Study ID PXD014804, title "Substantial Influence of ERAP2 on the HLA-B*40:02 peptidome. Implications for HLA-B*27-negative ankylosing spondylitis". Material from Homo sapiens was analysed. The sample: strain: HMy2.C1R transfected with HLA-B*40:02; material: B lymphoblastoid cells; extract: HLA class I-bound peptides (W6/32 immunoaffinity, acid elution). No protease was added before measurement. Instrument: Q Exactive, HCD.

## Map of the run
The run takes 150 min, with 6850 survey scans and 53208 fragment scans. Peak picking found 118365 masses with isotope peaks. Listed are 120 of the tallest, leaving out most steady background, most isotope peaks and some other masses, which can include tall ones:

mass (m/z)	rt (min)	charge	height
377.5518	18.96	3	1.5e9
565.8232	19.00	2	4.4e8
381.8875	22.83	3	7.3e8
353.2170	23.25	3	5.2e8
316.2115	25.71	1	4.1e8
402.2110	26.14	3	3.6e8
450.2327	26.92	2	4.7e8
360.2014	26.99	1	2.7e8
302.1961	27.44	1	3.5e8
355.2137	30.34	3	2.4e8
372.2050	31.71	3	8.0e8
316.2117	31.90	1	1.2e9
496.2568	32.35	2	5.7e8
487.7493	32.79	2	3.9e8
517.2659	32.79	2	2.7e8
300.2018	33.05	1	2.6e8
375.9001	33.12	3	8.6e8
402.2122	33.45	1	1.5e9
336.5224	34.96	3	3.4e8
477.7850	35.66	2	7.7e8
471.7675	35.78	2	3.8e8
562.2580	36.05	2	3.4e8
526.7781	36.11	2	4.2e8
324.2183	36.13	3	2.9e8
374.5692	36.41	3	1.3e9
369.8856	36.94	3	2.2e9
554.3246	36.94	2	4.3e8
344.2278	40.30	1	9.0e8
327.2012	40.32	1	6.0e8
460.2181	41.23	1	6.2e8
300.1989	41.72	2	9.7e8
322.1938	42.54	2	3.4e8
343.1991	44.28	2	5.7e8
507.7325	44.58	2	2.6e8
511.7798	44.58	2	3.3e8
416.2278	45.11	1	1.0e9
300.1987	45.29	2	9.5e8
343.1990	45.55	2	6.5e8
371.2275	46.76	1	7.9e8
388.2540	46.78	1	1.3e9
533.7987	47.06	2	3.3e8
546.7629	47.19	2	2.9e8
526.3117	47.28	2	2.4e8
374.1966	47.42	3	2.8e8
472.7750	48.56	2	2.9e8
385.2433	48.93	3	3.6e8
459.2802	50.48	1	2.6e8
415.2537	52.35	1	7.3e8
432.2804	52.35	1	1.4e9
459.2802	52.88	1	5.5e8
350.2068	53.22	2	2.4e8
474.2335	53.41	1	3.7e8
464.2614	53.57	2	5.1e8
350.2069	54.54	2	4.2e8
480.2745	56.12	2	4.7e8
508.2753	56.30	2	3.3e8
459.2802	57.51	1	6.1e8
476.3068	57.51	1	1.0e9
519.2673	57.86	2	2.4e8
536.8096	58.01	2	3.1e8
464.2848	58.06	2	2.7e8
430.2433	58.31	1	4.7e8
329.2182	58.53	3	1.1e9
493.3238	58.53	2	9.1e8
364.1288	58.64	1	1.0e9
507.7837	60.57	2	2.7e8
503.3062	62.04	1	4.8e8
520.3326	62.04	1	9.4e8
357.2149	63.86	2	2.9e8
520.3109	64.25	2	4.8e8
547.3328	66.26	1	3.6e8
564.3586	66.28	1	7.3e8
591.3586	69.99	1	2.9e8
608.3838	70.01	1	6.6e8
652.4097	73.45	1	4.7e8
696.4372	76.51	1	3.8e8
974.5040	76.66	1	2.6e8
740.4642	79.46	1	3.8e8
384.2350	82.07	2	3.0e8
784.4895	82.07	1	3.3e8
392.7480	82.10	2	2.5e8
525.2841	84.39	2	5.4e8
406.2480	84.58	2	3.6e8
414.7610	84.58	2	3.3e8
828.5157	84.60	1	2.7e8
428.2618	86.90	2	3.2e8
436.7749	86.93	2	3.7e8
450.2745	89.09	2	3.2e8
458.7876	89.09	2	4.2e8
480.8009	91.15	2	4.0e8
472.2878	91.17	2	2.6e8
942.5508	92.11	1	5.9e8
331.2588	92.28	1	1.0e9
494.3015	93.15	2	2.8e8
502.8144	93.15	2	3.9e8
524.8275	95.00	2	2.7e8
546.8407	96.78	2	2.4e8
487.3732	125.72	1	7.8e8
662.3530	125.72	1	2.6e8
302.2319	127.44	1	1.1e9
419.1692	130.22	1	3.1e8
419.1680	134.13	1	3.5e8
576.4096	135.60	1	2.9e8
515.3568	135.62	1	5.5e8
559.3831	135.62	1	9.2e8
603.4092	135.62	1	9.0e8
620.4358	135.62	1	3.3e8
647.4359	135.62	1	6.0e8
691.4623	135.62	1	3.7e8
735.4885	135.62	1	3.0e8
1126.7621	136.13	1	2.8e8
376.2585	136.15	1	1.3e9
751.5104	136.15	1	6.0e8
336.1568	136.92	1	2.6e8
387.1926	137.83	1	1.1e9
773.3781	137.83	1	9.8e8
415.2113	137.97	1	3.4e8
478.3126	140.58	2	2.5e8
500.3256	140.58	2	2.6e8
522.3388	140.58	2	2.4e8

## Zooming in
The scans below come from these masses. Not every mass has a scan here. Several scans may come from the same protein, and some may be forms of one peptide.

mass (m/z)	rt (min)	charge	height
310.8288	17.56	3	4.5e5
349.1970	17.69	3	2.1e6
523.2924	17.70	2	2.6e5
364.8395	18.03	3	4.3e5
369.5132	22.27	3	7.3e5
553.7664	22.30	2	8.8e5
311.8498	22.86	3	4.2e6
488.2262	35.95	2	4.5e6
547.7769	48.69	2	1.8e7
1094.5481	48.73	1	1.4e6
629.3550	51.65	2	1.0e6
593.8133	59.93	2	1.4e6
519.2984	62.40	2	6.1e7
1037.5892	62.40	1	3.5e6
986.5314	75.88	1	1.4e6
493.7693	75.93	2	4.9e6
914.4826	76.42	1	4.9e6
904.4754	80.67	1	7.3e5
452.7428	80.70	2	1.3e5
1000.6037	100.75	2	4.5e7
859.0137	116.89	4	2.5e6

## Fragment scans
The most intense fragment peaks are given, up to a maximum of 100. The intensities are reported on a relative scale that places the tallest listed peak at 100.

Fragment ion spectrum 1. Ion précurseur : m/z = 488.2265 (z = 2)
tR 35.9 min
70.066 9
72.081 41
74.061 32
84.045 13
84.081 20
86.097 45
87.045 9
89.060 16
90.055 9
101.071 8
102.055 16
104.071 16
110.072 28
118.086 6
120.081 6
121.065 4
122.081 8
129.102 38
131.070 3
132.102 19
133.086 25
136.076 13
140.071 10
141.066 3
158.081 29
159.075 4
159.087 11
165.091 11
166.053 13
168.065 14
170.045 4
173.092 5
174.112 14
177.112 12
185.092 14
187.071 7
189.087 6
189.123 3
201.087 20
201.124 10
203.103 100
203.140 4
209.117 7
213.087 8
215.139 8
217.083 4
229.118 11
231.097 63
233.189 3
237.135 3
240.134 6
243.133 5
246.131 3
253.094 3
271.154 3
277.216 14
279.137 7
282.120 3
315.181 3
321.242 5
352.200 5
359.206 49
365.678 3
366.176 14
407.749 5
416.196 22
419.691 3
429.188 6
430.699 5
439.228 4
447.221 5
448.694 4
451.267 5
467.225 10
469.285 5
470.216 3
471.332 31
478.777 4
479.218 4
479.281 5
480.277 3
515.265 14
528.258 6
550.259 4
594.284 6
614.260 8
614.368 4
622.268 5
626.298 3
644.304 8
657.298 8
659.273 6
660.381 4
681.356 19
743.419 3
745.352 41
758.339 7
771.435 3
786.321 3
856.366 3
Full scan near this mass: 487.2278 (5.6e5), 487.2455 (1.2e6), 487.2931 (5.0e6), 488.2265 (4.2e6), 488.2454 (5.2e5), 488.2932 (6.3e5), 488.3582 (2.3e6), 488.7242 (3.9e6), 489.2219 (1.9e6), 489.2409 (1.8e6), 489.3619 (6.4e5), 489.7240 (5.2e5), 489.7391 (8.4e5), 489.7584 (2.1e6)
Assigned peaks: y1 at 132.102, y2 at 279.137, y3 at 416.196, y4 at 515.265, y5 at 644.304, y6 at 745.352, b2 at 231.097, y2-64 at 215.139, y3-64 at 352.200, y4-64 at 451.267, y5-18 at 626.298, y6-64 at 681.356, b2-18 at 213.087, a1 at 74.061, a2 at 203.103, parent-18^2 at 479.218, EVH internal at 366.176, TEVH internal at 467.225, immonium V at 72.081, immonium E-18 at 84.045, immonium L/I at 86.097, immonium E at 102.055, immonium H at 110.072
Putative IDs: {"TETEVHM[Oxidation]L": 0.99}
From: Ribosomal oxygenase 1 (RIOX1, Q9H6W3)

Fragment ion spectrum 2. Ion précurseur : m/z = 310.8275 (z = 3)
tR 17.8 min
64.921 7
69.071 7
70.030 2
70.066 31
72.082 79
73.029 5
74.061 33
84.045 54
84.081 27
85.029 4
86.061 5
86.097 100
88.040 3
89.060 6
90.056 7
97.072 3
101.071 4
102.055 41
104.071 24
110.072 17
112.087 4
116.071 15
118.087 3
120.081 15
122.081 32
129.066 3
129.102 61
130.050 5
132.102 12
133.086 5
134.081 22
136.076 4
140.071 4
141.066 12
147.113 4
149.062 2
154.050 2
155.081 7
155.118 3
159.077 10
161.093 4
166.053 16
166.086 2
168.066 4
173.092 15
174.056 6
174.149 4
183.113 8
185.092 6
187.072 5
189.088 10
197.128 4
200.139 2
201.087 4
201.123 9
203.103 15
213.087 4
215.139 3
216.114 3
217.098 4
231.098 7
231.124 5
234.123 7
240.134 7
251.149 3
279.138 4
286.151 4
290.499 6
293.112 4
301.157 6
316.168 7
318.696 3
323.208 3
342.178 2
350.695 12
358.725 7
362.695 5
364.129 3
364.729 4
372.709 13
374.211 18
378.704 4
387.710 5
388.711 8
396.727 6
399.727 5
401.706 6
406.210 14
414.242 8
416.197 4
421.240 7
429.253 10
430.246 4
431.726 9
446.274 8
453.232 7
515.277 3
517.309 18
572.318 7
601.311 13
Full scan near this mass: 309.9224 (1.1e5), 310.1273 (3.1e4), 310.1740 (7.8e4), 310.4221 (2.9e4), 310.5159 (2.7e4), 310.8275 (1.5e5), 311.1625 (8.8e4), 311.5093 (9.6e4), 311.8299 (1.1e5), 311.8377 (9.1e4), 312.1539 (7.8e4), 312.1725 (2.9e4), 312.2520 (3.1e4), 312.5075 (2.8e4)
Assigned peaks: y1 at 166.053, y2 at 279.138, y3 at 416.197, y5 at 601.311, y5^2 at 301.157, y6^2 at 350.695, b2 at 231.098, b5 at 515.277, y2-64 at 215.139, y6-64^2 at 318.696, y6-17^2 at 342.178, y7-18^2 at 406.210, b2-18 at 213.087, b7-18^2 at 374.211, a1 at 74.061, a2 at 203.103, immonium V at 72.082, immonium E-18 at 84.045, immonium K-17 at 84.081, immonium L/I at 86.097, immonium E at 102.055, immonium H at 110.072
Putative IDs: {"TEVGKHIM[Oxidation]": 0.95}
From: Cytosolic 10-formyltetrahydrofolate dehydrogenase (ALDH1L1, O75891)

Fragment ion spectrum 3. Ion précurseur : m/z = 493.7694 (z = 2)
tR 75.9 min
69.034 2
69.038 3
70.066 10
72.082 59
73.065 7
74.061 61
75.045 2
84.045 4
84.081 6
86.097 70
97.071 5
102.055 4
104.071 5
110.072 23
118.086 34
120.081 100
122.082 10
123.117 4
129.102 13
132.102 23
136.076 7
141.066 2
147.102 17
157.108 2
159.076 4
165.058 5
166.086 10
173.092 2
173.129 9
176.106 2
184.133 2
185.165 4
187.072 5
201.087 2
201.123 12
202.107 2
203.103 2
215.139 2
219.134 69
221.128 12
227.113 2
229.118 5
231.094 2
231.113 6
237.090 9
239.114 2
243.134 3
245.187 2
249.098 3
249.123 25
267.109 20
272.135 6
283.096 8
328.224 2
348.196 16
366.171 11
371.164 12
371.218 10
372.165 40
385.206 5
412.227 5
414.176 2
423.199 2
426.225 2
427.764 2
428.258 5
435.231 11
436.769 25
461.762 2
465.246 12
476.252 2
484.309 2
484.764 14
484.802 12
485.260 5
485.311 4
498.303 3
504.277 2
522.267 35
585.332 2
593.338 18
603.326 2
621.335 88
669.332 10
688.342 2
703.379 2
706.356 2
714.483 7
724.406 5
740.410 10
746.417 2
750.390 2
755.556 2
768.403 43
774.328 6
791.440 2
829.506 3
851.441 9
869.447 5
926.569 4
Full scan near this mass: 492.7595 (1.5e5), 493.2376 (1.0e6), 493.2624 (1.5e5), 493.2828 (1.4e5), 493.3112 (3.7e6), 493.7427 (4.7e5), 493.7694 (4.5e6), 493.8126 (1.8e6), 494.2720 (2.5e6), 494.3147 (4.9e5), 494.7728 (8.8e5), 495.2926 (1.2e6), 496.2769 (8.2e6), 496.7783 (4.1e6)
Assigned peaks: y1 at 118.086, y2 at 219.134, b2 at 267.109, b4 at 465.246, b5 at 522.267, b6 at 621.335, b7 at 768.403, b8 at 869.447, b8^2 at 435.231, y2-18 at 201.123, y5-18 at 504.277, b2-18 at 249.098, b6-18 at 603.326, b7-18 at 750.390, b8-18 at 851.441, b8-18^2 at 426.225, a2 at 239.114, a6 at 593.338, a7 at 740.410, parent-18^2 at 484.764, parent-17^2 at 485.260, FT-28 internal at 221.128, EV internal at 229.118, FT-18 internal at 231.113, FT internal at 249.123, EVVG internal at 385.206, immonium V at 72.082, immonium T at 74.061, immonium E-18 at 84.045, immonium E at 102.055, immonium H at 110.072, immonium F at 120.081
Putative IDs: {"HEVVGVFTV": 0.99}
From: Cytosolic 10-formyltetrahydrofolate dehydrogenase (ALDH1L1, O75891)

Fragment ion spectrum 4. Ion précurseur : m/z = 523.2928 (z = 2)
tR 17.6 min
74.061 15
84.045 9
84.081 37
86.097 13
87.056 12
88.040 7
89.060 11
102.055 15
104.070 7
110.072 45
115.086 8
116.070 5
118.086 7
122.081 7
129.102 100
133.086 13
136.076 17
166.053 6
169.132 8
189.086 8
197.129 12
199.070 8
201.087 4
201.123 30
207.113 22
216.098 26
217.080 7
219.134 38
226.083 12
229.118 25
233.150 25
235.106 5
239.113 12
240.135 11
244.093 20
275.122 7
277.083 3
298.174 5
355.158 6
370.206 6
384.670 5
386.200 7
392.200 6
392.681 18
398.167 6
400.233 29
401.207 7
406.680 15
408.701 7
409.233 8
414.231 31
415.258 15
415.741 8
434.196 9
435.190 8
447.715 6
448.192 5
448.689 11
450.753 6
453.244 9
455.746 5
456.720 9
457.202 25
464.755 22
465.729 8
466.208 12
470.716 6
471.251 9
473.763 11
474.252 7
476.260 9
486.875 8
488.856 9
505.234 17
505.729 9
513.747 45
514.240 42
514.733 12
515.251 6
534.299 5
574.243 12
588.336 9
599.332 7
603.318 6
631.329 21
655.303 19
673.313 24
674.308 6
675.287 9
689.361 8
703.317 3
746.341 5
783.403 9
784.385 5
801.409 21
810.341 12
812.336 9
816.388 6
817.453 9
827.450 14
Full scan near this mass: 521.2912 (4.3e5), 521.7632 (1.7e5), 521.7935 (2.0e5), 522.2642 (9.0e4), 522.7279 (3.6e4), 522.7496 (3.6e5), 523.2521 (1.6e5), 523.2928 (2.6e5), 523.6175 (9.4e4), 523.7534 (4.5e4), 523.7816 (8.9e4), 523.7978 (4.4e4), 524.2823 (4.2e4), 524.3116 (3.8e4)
Assigned peaks: y1 at 118.086, y2 at 219.134, y4 at 415.258, y6 at 689.361, y7 at 817.453, y7^2 at 409.233, y8^2 at 473.763, b2 at 229.118, b5 at 631.329, b7 at 827.450, b7^2 at 414.231, b8^2 at 464.755, y5-18 at 534.299, y7-18^2 at 400.233, b4-18 at 476.260, b8-18^2 at 455.746, a2 at 201.123, PVT internal at 298.174, immonium T at 74.061, immonium E-18 at 84.045, immonium K-17 at 84.081, immonium E at 102.055, immonium H at 110.072
Putative IDs: {"VEKHHPVTV": 0.99}
From: Centrosomal protein POC5 (POC5, Q8NA72)
Apparently also in the isolation window: NEKSDTHTL, 2+, precursor 522.75. Ions: y2 at 233.150, b2 at 244.093, y3 at 370.206, b5 at 574.243, y6 at 673.313, y7 at 801.409

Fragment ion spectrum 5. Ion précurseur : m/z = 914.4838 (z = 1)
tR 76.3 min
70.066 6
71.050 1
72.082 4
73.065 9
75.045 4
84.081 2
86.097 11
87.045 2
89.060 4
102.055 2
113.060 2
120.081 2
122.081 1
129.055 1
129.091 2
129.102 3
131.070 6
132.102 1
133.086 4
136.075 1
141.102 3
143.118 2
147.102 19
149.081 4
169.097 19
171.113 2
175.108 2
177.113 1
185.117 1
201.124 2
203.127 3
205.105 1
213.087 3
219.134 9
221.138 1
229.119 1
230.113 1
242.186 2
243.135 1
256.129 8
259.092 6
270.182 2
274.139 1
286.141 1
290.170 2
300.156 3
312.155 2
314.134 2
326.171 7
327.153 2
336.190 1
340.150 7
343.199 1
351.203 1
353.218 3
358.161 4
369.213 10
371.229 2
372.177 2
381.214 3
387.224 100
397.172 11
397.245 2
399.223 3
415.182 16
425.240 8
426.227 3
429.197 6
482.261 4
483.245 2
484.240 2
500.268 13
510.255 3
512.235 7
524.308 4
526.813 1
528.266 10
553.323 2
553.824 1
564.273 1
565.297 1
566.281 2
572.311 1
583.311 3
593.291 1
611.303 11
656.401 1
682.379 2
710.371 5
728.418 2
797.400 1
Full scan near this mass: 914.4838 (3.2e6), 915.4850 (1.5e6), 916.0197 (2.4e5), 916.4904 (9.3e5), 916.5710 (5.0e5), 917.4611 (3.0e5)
Assigned peaks: y1 at 132.102, y2 at 219.134, y3 at 290.170, y4 at 387.224, y7 at 656.401, b2 at 259.092, b3 at 358.161, b4 at 415.182, b5 at 528.266, y2-18 at 201.124, y4-18 at 369.213, b4-18 at 397.172, b5-18 at 510.255, a1 at 102.055, a5 at 500.268, PA-28 internal at 141.102, GI-28 internal at 143.118, PA internal at 169.097, GI internal at 171.113, EV internal at 229.119, PAS internal at 256.129, VGI internal at 270.182, EVG internal at 286.141, EVGI internal at 399.223, immonium P at 70.066, immonium V at 72.082, immonium L/I at 86.097
Putative IDs: {"EEVGIPASL": 0.99}
From: Protein artemis (DCLRE1C, Q96SD1)

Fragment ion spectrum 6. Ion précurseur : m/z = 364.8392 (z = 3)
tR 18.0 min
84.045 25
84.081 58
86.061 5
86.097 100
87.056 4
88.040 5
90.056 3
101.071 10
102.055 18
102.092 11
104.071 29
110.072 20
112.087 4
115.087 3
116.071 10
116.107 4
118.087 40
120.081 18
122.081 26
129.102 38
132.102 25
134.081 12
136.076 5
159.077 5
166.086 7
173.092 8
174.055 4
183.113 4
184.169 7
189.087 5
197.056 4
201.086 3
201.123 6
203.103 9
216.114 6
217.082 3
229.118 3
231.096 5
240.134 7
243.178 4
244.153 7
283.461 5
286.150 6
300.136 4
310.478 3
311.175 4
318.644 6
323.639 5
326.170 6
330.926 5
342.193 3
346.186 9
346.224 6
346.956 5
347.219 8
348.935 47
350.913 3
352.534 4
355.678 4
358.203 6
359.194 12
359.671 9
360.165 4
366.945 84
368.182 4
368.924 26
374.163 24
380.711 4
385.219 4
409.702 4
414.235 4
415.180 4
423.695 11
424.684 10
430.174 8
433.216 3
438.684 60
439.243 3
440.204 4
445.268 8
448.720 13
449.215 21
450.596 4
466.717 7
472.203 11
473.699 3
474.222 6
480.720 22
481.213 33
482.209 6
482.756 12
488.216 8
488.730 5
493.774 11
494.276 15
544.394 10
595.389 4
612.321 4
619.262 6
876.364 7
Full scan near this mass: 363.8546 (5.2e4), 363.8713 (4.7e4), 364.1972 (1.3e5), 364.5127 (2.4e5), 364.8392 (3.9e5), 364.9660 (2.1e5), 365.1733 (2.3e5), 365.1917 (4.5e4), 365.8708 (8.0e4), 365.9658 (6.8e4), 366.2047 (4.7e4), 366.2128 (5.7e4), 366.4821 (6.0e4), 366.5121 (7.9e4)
Assigned peaks: y1 at 118.087, b2 at 231.096, b5 at 619.262, b6^2 at 374.163, b7 at 876.364, b7^2 at 438.684, b8^2 at 488.216, b7-17^2 at 430.174, a2 at 203.103, immonium E-18 at 84.045, immonium N at 87.056, immonium Q at 101.071, immonium E at 102.055, immonium H at 110.072
Putative IDs: {"TEHNHQEVV": 0.95}
From: GA-binding protein subunit beta-1 (GABPB1, Q06547)

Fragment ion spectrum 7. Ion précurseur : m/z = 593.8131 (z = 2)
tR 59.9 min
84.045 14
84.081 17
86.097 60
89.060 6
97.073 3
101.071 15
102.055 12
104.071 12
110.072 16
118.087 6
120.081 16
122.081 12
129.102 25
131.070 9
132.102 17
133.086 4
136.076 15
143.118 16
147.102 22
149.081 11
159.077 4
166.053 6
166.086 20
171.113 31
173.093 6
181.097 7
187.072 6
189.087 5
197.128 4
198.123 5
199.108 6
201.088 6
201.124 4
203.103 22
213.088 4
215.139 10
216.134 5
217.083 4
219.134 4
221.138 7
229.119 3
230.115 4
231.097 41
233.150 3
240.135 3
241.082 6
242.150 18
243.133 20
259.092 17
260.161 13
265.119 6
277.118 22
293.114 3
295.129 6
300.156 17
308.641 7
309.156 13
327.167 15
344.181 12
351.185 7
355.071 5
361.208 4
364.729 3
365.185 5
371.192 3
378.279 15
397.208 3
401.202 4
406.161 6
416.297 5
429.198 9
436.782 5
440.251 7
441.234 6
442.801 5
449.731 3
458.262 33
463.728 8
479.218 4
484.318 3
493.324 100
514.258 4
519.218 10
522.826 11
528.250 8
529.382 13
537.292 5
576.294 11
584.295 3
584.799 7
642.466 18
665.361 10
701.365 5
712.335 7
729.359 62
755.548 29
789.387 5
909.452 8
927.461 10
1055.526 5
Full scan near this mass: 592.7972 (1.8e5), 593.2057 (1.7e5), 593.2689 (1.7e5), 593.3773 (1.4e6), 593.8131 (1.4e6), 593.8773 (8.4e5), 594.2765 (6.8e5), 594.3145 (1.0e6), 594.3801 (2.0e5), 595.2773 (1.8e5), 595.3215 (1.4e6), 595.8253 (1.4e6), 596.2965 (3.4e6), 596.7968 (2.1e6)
Assigned peaks: y1 at 132.102, y2 at 260.161, y3 at 361.208, y4 at 458.262, b4 at 519.218, b5^2 at 308.641, b6 at 729.359, b6^2 at 365.185, b8 at 927.461, b9 at 1055.526, y2-18 at 242.150, y2-17 at 243.133, y3-17 at 344.181, y4-18 at 440.251, y4-17 at 441.234, b2-18 at 240.135, b6-64 at 665.361, b6-17 at 712.335, b8-18 at 909.452, a6 at 701.365, PTQ-18 internal at 309.156, PTQ internal at 327.167, immonium E-18 at 84.045, immonium K-17 at 84.081, immonium L/I at 86.097, immonium Q at 101.071, immonium E at 102.055
Putative IDs: {"KEM[Oxidation]NPLPTQL": 0.99}
From: Hormonally up-regulated neu tumor-associated kinase (HUNK, P57058)

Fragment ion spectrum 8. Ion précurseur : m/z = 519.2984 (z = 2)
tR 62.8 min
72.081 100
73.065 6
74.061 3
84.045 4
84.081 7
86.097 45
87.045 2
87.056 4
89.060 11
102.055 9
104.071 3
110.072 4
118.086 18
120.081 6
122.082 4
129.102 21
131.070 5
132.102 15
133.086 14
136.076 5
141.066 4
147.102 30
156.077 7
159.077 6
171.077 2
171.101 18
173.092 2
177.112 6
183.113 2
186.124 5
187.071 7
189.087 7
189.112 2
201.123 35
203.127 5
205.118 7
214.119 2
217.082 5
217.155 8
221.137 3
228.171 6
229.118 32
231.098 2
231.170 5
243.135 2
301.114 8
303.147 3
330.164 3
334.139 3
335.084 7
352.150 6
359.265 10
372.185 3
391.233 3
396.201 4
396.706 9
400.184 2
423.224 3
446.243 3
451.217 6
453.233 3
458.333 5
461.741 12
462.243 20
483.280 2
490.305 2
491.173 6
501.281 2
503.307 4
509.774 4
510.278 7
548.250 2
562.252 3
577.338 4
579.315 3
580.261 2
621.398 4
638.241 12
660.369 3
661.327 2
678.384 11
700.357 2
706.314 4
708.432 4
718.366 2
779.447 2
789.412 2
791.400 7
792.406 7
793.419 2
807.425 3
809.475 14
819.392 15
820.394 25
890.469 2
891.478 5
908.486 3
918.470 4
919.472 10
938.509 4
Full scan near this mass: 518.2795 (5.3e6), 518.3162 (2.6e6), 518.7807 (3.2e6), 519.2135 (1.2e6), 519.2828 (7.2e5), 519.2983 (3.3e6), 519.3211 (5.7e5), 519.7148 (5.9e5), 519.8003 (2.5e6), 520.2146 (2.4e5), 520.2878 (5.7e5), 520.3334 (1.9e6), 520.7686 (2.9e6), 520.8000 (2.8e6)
Assigned peaks: y1 at 132.102, y2 at 231.170, y3 at 359.265, y4 at 458.333, y5 at 621.398, y6 at 708.432, y7 at 809.475, b2 at 229.118, b3 at 330.164, b5 at 580.261, b7 at 807.425, b5-18 at 562.252, b7-18 at 789.412, a2 at 201.123, TSY-18 internal at 334.139, TSY internal at 352.150, YVK internal at 391.233, TSYV internal at 451.217, YVKV internal at 490.305, immonium V at 72.081, immonium T at 74.061, immonium E-18 at 84.045, immonium K-17 at 84.081, immonium L/I at 86.097, immonium E at 102.055, immonium Y at 136.076
Putative IDs: {"VETSYVKVL": 0.99}
From: Melanoma-associated antigen 3 (MAGEA3, P43357) (or a close relative)

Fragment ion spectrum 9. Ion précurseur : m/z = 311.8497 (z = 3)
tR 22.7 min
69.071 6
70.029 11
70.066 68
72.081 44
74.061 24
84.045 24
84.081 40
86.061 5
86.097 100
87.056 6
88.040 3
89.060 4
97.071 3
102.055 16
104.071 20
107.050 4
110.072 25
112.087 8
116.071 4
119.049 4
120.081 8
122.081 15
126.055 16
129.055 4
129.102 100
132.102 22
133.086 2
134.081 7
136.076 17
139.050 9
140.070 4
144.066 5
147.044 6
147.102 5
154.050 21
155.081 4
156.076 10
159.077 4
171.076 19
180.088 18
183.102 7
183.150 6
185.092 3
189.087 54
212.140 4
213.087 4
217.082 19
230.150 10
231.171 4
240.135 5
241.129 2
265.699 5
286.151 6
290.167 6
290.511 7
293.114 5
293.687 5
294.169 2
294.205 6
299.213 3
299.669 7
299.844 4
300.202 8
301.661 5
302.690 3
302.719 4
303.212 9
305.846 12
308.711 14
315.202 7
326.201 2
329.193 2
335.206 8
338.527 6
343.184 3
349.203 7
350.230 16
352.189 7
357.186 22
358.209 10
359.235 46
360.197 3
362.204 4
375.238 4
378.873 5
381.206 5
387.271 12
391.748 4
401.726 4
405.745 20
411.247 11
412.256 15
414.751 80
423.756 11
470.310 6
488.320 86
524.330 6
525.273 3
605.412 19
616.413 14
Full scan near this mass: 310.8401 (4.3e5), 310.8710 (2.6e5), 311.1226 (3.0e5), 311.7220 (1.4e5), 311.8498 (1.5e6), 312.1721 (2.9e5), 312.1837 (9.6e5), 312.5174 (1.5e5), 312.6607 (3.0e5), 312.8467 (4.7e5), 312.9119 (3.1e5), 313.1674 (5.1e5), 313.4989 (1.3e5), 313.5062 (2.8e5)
Assigned peaks: y1 at 132.102, y2 at 231.171, y3 at 387.271, y4 at 488.320, y5 at 616.413, y5^2 at 308.711, y6^2 at 359.235, y7^2 at 423.756, b2 at 217.082, b6^2 at 352.189, b7^2 at 401.726, y4-18 at 470.310, y6-18^2 at 350.230, y7-18^2 at 414.751, b6-18^2 at 343.184, a2 at 189.087, parent-18^3 at 305.846, TK-18 internal at 212.140, TK internal at 230.150, immonium V at 72.081, immonium T at 74.061, immonium E-18 at 84.045, immonium K-17 at 84.081, immonium L/I at 86.097, immonium E at 102.055, immonium R-17 at 112.087
Putative IDs: {"SETKTRVL": 0.85, "TDTKRTVI": 0.15}
From: Cell cycle regulator of non-homologous end joining (CYREN, Q9BWK5)

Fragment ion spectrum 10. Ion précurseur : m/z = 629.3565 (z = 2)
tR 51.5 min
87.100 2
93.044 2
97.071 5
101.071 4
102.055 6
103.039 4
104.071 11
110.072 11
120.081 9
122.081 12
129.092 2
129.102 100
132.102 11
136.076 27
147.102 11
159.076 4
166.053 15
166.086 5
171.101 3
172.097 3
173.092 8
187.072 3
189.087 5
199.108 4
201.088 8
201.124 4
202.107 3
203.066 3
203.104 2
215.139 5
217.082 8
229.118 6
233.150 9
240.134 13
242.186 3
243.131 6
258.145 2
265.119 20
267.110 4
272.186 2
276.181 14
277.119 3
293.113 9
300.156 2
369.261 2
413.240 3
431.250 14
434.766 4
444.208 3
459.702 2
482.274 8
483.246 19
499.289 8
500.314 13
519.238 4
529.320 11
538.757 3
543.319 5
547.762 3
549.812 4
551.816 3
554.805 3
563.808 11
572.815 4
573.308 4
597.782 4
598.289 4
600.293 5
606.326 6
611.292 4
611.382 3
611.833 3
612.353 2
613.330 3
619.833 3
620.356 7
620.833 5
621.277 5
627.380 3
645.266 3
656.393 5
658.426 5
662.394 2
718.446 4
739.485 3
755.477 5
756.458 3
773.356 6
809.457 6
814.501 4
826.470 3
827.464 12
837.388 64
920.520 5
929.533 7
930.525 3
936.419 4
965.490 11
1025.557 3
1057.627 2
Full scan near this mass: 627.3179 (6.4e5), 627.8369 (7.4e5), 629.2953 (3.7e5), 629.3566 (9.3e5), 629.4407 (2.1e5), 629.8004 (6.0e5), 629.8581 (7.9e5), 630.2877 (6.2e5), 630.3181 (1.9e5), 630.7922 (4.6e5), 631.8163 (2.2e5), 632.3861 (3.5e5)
Assigned peaks: y1 at 132.102, y2 at 233.150, y4 at 431.250, y8 at 814.501, y9 at 929.533, y10 at 1057.627, y10^2 at 529.320, b2 at 201.088, b4 at 444.208, b6 at 600.293, b8 at 827.464, b10 at 1025.557, b11^2 at 563.808, y2-18 at 215.139, y4-18 at 413.240, b8-18 at 809.457, b11-18^2 at 554.805, a2 at 173.092, parent-18^2 at 620.356, immonium E at 102.055
Putative IDs: {"AEKDGVKVPTTL": 0.99}
From: Ubiquitin-conjugating enzyme E2 R2 (UBE2R2, Q712K3)

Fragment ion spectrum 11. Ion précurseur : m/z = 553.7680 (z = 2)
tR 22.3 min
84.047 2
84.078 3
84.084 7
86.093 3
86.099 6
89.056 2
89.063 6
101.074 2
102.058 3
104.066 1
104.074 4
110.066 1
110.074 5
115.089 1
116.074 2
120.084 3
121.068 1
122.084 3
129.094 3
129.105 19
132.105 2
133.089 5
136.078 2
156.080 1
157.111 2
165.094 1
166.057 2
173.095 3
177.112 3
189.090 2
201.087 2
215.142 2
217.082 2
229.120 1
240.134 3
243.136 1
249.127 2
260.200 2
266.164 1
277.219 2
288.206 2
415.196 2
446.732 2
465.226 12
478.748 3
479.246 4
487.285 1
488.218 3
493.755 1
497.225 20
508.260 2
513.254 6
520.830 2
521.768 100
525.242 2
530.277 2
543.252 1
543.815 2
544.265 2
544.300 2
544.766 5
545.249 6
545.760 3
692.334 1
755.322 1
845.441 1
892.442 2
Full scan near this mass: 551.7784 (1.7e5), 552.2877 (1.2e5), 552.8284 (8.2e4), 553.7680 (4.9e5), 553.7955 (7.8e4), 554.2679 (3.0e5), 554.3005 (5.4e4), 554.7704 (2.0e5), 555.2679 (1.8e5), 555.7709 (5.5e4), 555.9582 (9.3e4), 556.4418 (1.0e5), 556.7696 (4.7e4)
Assigned peaks: y2 at 288.206, y5 at 692.334, b3 at 415.196, b4 at 543.252, b7^2 at 488.218, b4-18 at 525.242, parent-64^2 at 521.768, parent-18^2 at 544.766, parent-17^2 at 545.249, immonium L/I at 86.099
Putative IDs: {"REEQM[Oxidation]ERL": 0.90}
From: Clathrin light chain A (CLTA, P09496)

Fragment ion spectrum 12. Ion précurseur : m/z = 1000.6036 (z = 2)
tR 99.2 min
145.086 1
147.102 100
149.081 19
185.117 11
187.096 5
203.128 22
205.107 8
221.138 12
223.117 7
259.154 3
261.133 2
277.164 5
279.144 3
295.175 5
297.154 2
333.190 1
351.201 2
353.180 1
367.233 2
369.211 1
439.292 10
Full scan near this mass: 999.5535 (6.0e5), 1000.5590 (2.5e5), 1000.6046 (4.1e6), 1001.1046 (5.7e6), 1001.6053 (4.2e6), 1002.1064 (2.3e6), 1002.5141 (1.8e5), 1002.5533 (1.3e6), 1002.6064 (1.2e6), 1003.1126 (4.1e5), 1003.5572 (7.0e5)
Assigned peaks: no ion series assigned
Putative IDs: no peptide assigned

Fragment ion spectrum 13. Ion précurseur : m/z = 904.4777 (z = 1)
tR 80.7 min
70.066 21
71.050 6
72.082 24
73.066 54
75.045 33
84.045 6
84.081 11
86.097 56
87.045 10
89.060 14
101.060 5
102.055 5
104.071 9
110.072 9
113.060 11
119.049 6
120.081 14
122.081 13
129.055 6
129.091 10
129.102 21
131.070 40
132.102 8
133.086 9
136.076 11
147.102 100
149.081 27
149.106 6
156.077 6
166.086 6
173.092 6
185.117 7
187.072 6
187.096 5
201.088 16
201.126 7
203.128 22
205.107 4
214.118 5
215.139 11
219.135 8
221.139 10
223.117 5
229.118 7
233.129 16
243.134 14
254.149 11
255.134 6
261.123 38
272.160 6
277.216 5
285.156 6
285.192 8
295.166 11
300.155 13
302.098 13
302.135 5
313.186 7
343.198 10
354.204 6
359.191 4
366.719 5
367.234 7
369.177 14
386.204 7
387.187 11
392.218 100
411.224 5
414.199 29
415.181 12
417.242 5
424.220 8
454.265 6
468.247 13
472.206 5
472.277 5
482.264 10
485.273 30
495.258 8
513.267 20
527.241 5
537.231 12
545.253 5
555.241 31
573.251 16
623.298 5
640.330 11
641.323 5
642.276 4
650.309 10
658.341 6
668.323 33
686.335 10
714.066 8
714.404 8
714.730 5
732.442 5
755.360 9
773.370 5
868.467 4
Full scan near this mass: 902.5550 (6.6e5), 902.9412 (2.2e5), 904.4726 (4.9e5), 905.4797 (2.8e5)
Assigned peaks: y1 at 132.102, y2 at 295.166, y3 at 392.218, b2 at 201.088, b3 at 300.155, b5 at 414.199, b6 at 513.267, b6-18 at 495.258, a2 at 173.092, a3 at 272.160, a5 at 386.204, a6 at 485.273, VGG internal at 214.118, GVP internal at 254.149, VGGV internal at 313.186, immonium P at 70.066, immonium V at 72.082, immonium E-18 at 84.045, immonium L/I at 86.097, immonium E at 102.055, immonium Y at 136.076
Putative IDs: {"AEVGGVPYL": 0.99}
From: Ester hydrolase C11orf54 (C11orf54, Q9H0W9)

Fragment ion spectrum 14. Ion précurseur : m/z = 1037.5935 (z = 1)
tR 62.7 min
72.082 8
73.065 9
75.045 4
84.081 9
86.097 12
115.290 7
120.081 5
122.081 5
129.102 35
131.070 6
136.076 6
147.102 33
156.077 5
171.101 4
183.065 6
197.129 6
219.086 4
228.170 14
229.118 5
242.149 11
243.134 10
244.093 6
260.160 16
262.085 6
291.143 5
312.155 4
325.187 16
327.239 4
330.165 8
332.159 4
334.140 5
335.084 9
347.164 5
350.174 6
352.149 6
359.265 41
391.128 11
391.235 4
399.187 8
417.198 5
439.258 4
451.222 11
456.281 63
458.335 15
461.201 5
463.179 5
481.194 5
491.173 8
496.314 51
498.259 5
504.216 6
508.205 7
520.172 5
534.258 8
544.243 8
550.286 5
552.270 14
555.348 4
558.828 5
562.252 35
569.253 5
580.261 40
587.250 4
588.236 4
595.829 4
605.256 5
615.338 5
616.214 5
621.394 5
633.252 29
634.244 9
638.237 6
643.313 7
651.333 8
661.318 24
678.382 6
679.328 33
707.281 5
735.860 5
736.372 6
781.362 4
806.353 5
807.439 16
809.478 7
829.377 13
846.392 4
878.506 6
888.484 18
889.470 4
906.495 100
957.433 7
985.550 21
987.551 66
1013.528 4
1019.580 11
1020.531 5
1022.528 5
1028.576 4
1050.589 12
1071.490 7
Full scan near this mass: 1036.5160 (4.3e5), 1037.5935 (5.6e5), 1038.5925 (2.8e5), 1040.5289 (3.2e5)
Same neutral mass as scan 8, in a different charge state and at about the same time. Recurring here: scan 8's b2, b3, b5, y3, y4, y5 and y7.
Assigned peaks: y3 at 359.265, y4 at 458.335, y5 at 621.394, y7 at 809.478, b2 at 229.118, b3 at 330.165, b4 at 417.198, b5 at 580.261, b6 at 679.328, b8 at 906.495, b4-18 at 399.187, b5-18 at 562.252, b6-18 at 661.318, b8-18 at 888.484, b8-17 at 889.470, a5 at 552.270, a6 at 651.333, parent-18 at 1019.580, VKV internal at 327.239, SYV-18 internal at 332.159, TSY-18 internal at 334.140, SYV internal at 350.174, TSY internal at 352.149, YVK internal at 391.235, TSYV internal at 451.222, ETSY internal at 481.194, immonium V at 72.082, immonium K-17 at 84.081, immonium L/I at 86.097, immonium Y at 136.076
Putative IDs: {"VETSYVKVL": 0.99}
From: Melanoma-associated antigen 3 (MAGEA3, P43357) (or a close relative)

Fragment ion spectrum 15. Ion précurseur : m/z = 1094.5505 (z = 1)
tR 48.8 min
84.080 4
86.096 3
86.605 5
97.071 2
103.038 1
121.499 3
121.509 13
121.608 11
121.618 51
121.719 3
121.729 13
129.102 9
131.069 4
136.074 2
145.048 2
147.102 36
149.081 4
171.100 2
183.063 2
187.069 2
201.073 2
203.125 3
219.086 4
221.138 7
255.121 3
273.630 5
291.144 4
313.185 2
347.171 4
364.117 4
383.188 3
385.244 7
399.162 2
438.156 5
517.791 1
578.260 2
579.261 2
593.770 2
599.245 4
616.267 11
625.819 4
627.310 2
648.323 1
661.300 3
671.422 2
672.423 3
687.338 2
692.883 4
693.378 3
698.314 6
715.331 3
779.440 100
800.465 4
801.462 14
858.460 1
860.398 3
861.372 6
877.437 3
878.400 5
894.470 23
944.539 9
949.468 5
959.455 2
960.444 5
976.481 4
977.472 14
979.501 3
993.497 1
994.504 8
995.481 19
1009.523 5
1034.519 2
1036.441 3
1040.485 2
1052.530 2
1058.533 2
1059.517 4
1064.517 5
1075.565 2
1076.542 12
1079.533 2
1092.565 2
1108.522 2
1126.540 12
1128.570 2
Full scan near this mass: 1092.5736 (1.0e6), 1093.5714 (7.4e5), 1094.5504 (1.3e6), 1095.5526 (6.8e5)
Assigned peaks: y7 at 779.440, y8 at 894.470, b6 at 616.267, b7 at 715.331, b8 at 878.400, b9 at 977.472, y8-17 at 877.437, b6-17 at 599.245, b7-17 at 698.314, b8-18 at 860.398, b8-17 at 861.372, b9-18 at 959.455, b9-17 at 960.444, a7 at 687.338, a9 at 949.468, parent-18 at 1076.542, immonium Y at 136.074
Putative IDs: {"AEDGSRVYVV": 0.99}
From: TraB domain-containing protein (TRABD, Q9H4I3)

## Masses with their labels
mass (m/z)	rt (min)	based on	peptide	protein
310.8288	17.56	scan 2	TEVGKHIM[Oxidation]	ALDH1L1
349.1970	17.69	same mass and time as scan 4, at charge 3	VEKHHPVTV	POC5
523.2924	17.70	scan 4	VEKHHPVTV	POC5
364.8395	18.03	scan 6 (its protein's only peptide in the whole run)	TEHNHQEVV	GABPB1 (rests on one peptide)
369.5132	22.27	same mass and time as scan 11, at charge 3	REEQM[Oxidation]ERL	CLTA
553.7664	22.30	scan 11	REEQM[Oxidation]ERL	CLTA
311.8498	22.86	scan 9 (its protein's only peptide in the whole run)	SETKTRVL	CYREN (rests on one peptide)
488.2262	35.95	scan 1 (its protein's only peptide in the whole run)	TETEVHM[Oxidation]L	RIOX1 (rests on one peptide)
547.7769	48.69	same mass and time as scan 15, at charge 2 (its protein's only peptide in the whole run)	AEDGSRVYVV	TRABD (rests on one peptide)
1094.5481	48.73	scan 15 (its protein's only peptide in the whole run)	AEDGSRVYVV	TRABD (rests on one peptide)
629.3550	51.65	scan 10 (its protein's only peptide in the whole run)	AEKDGVKVPTTL	UBE2R2 (rests on one peptide)
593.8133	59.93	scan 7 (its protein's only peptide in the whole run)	KEM[Oxidation]NPLPTQL	HUNK (rests on one peptide)
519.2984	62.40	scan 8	VETSYVKVL	MAGEA3 (or a close relative)
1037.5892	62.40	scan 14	VETSYVKVL	MAGEA3 (or a close relative)
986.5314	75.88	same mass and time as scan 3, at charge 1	HEVVGVFTV	ALDH1L1
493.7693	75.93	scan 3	HEVVGVFTV	ALDH1L1
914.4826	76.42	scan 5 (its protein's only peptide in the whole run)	EEVGIPASL	DCLRE1C (rests on one peptide)
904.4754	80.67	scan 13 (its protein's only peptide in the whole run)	AEVGGVPYL	C11orf54 (rests on one peptide)
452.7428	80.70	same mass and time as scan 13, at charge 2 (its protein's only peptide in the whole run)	AEVGGVPYL	C11orf54 (rests on one peptide)
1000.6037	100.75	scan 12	unassigned	-
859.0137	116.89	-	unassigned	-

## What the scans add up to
- Scans 2 and 3: 2 peptides of Cytosolic 10-formyltetrahydrofolate dehydrogenase (ALDH1L1, O75891). These scans cover residues 24-32 and 652-659 of its 902 residues.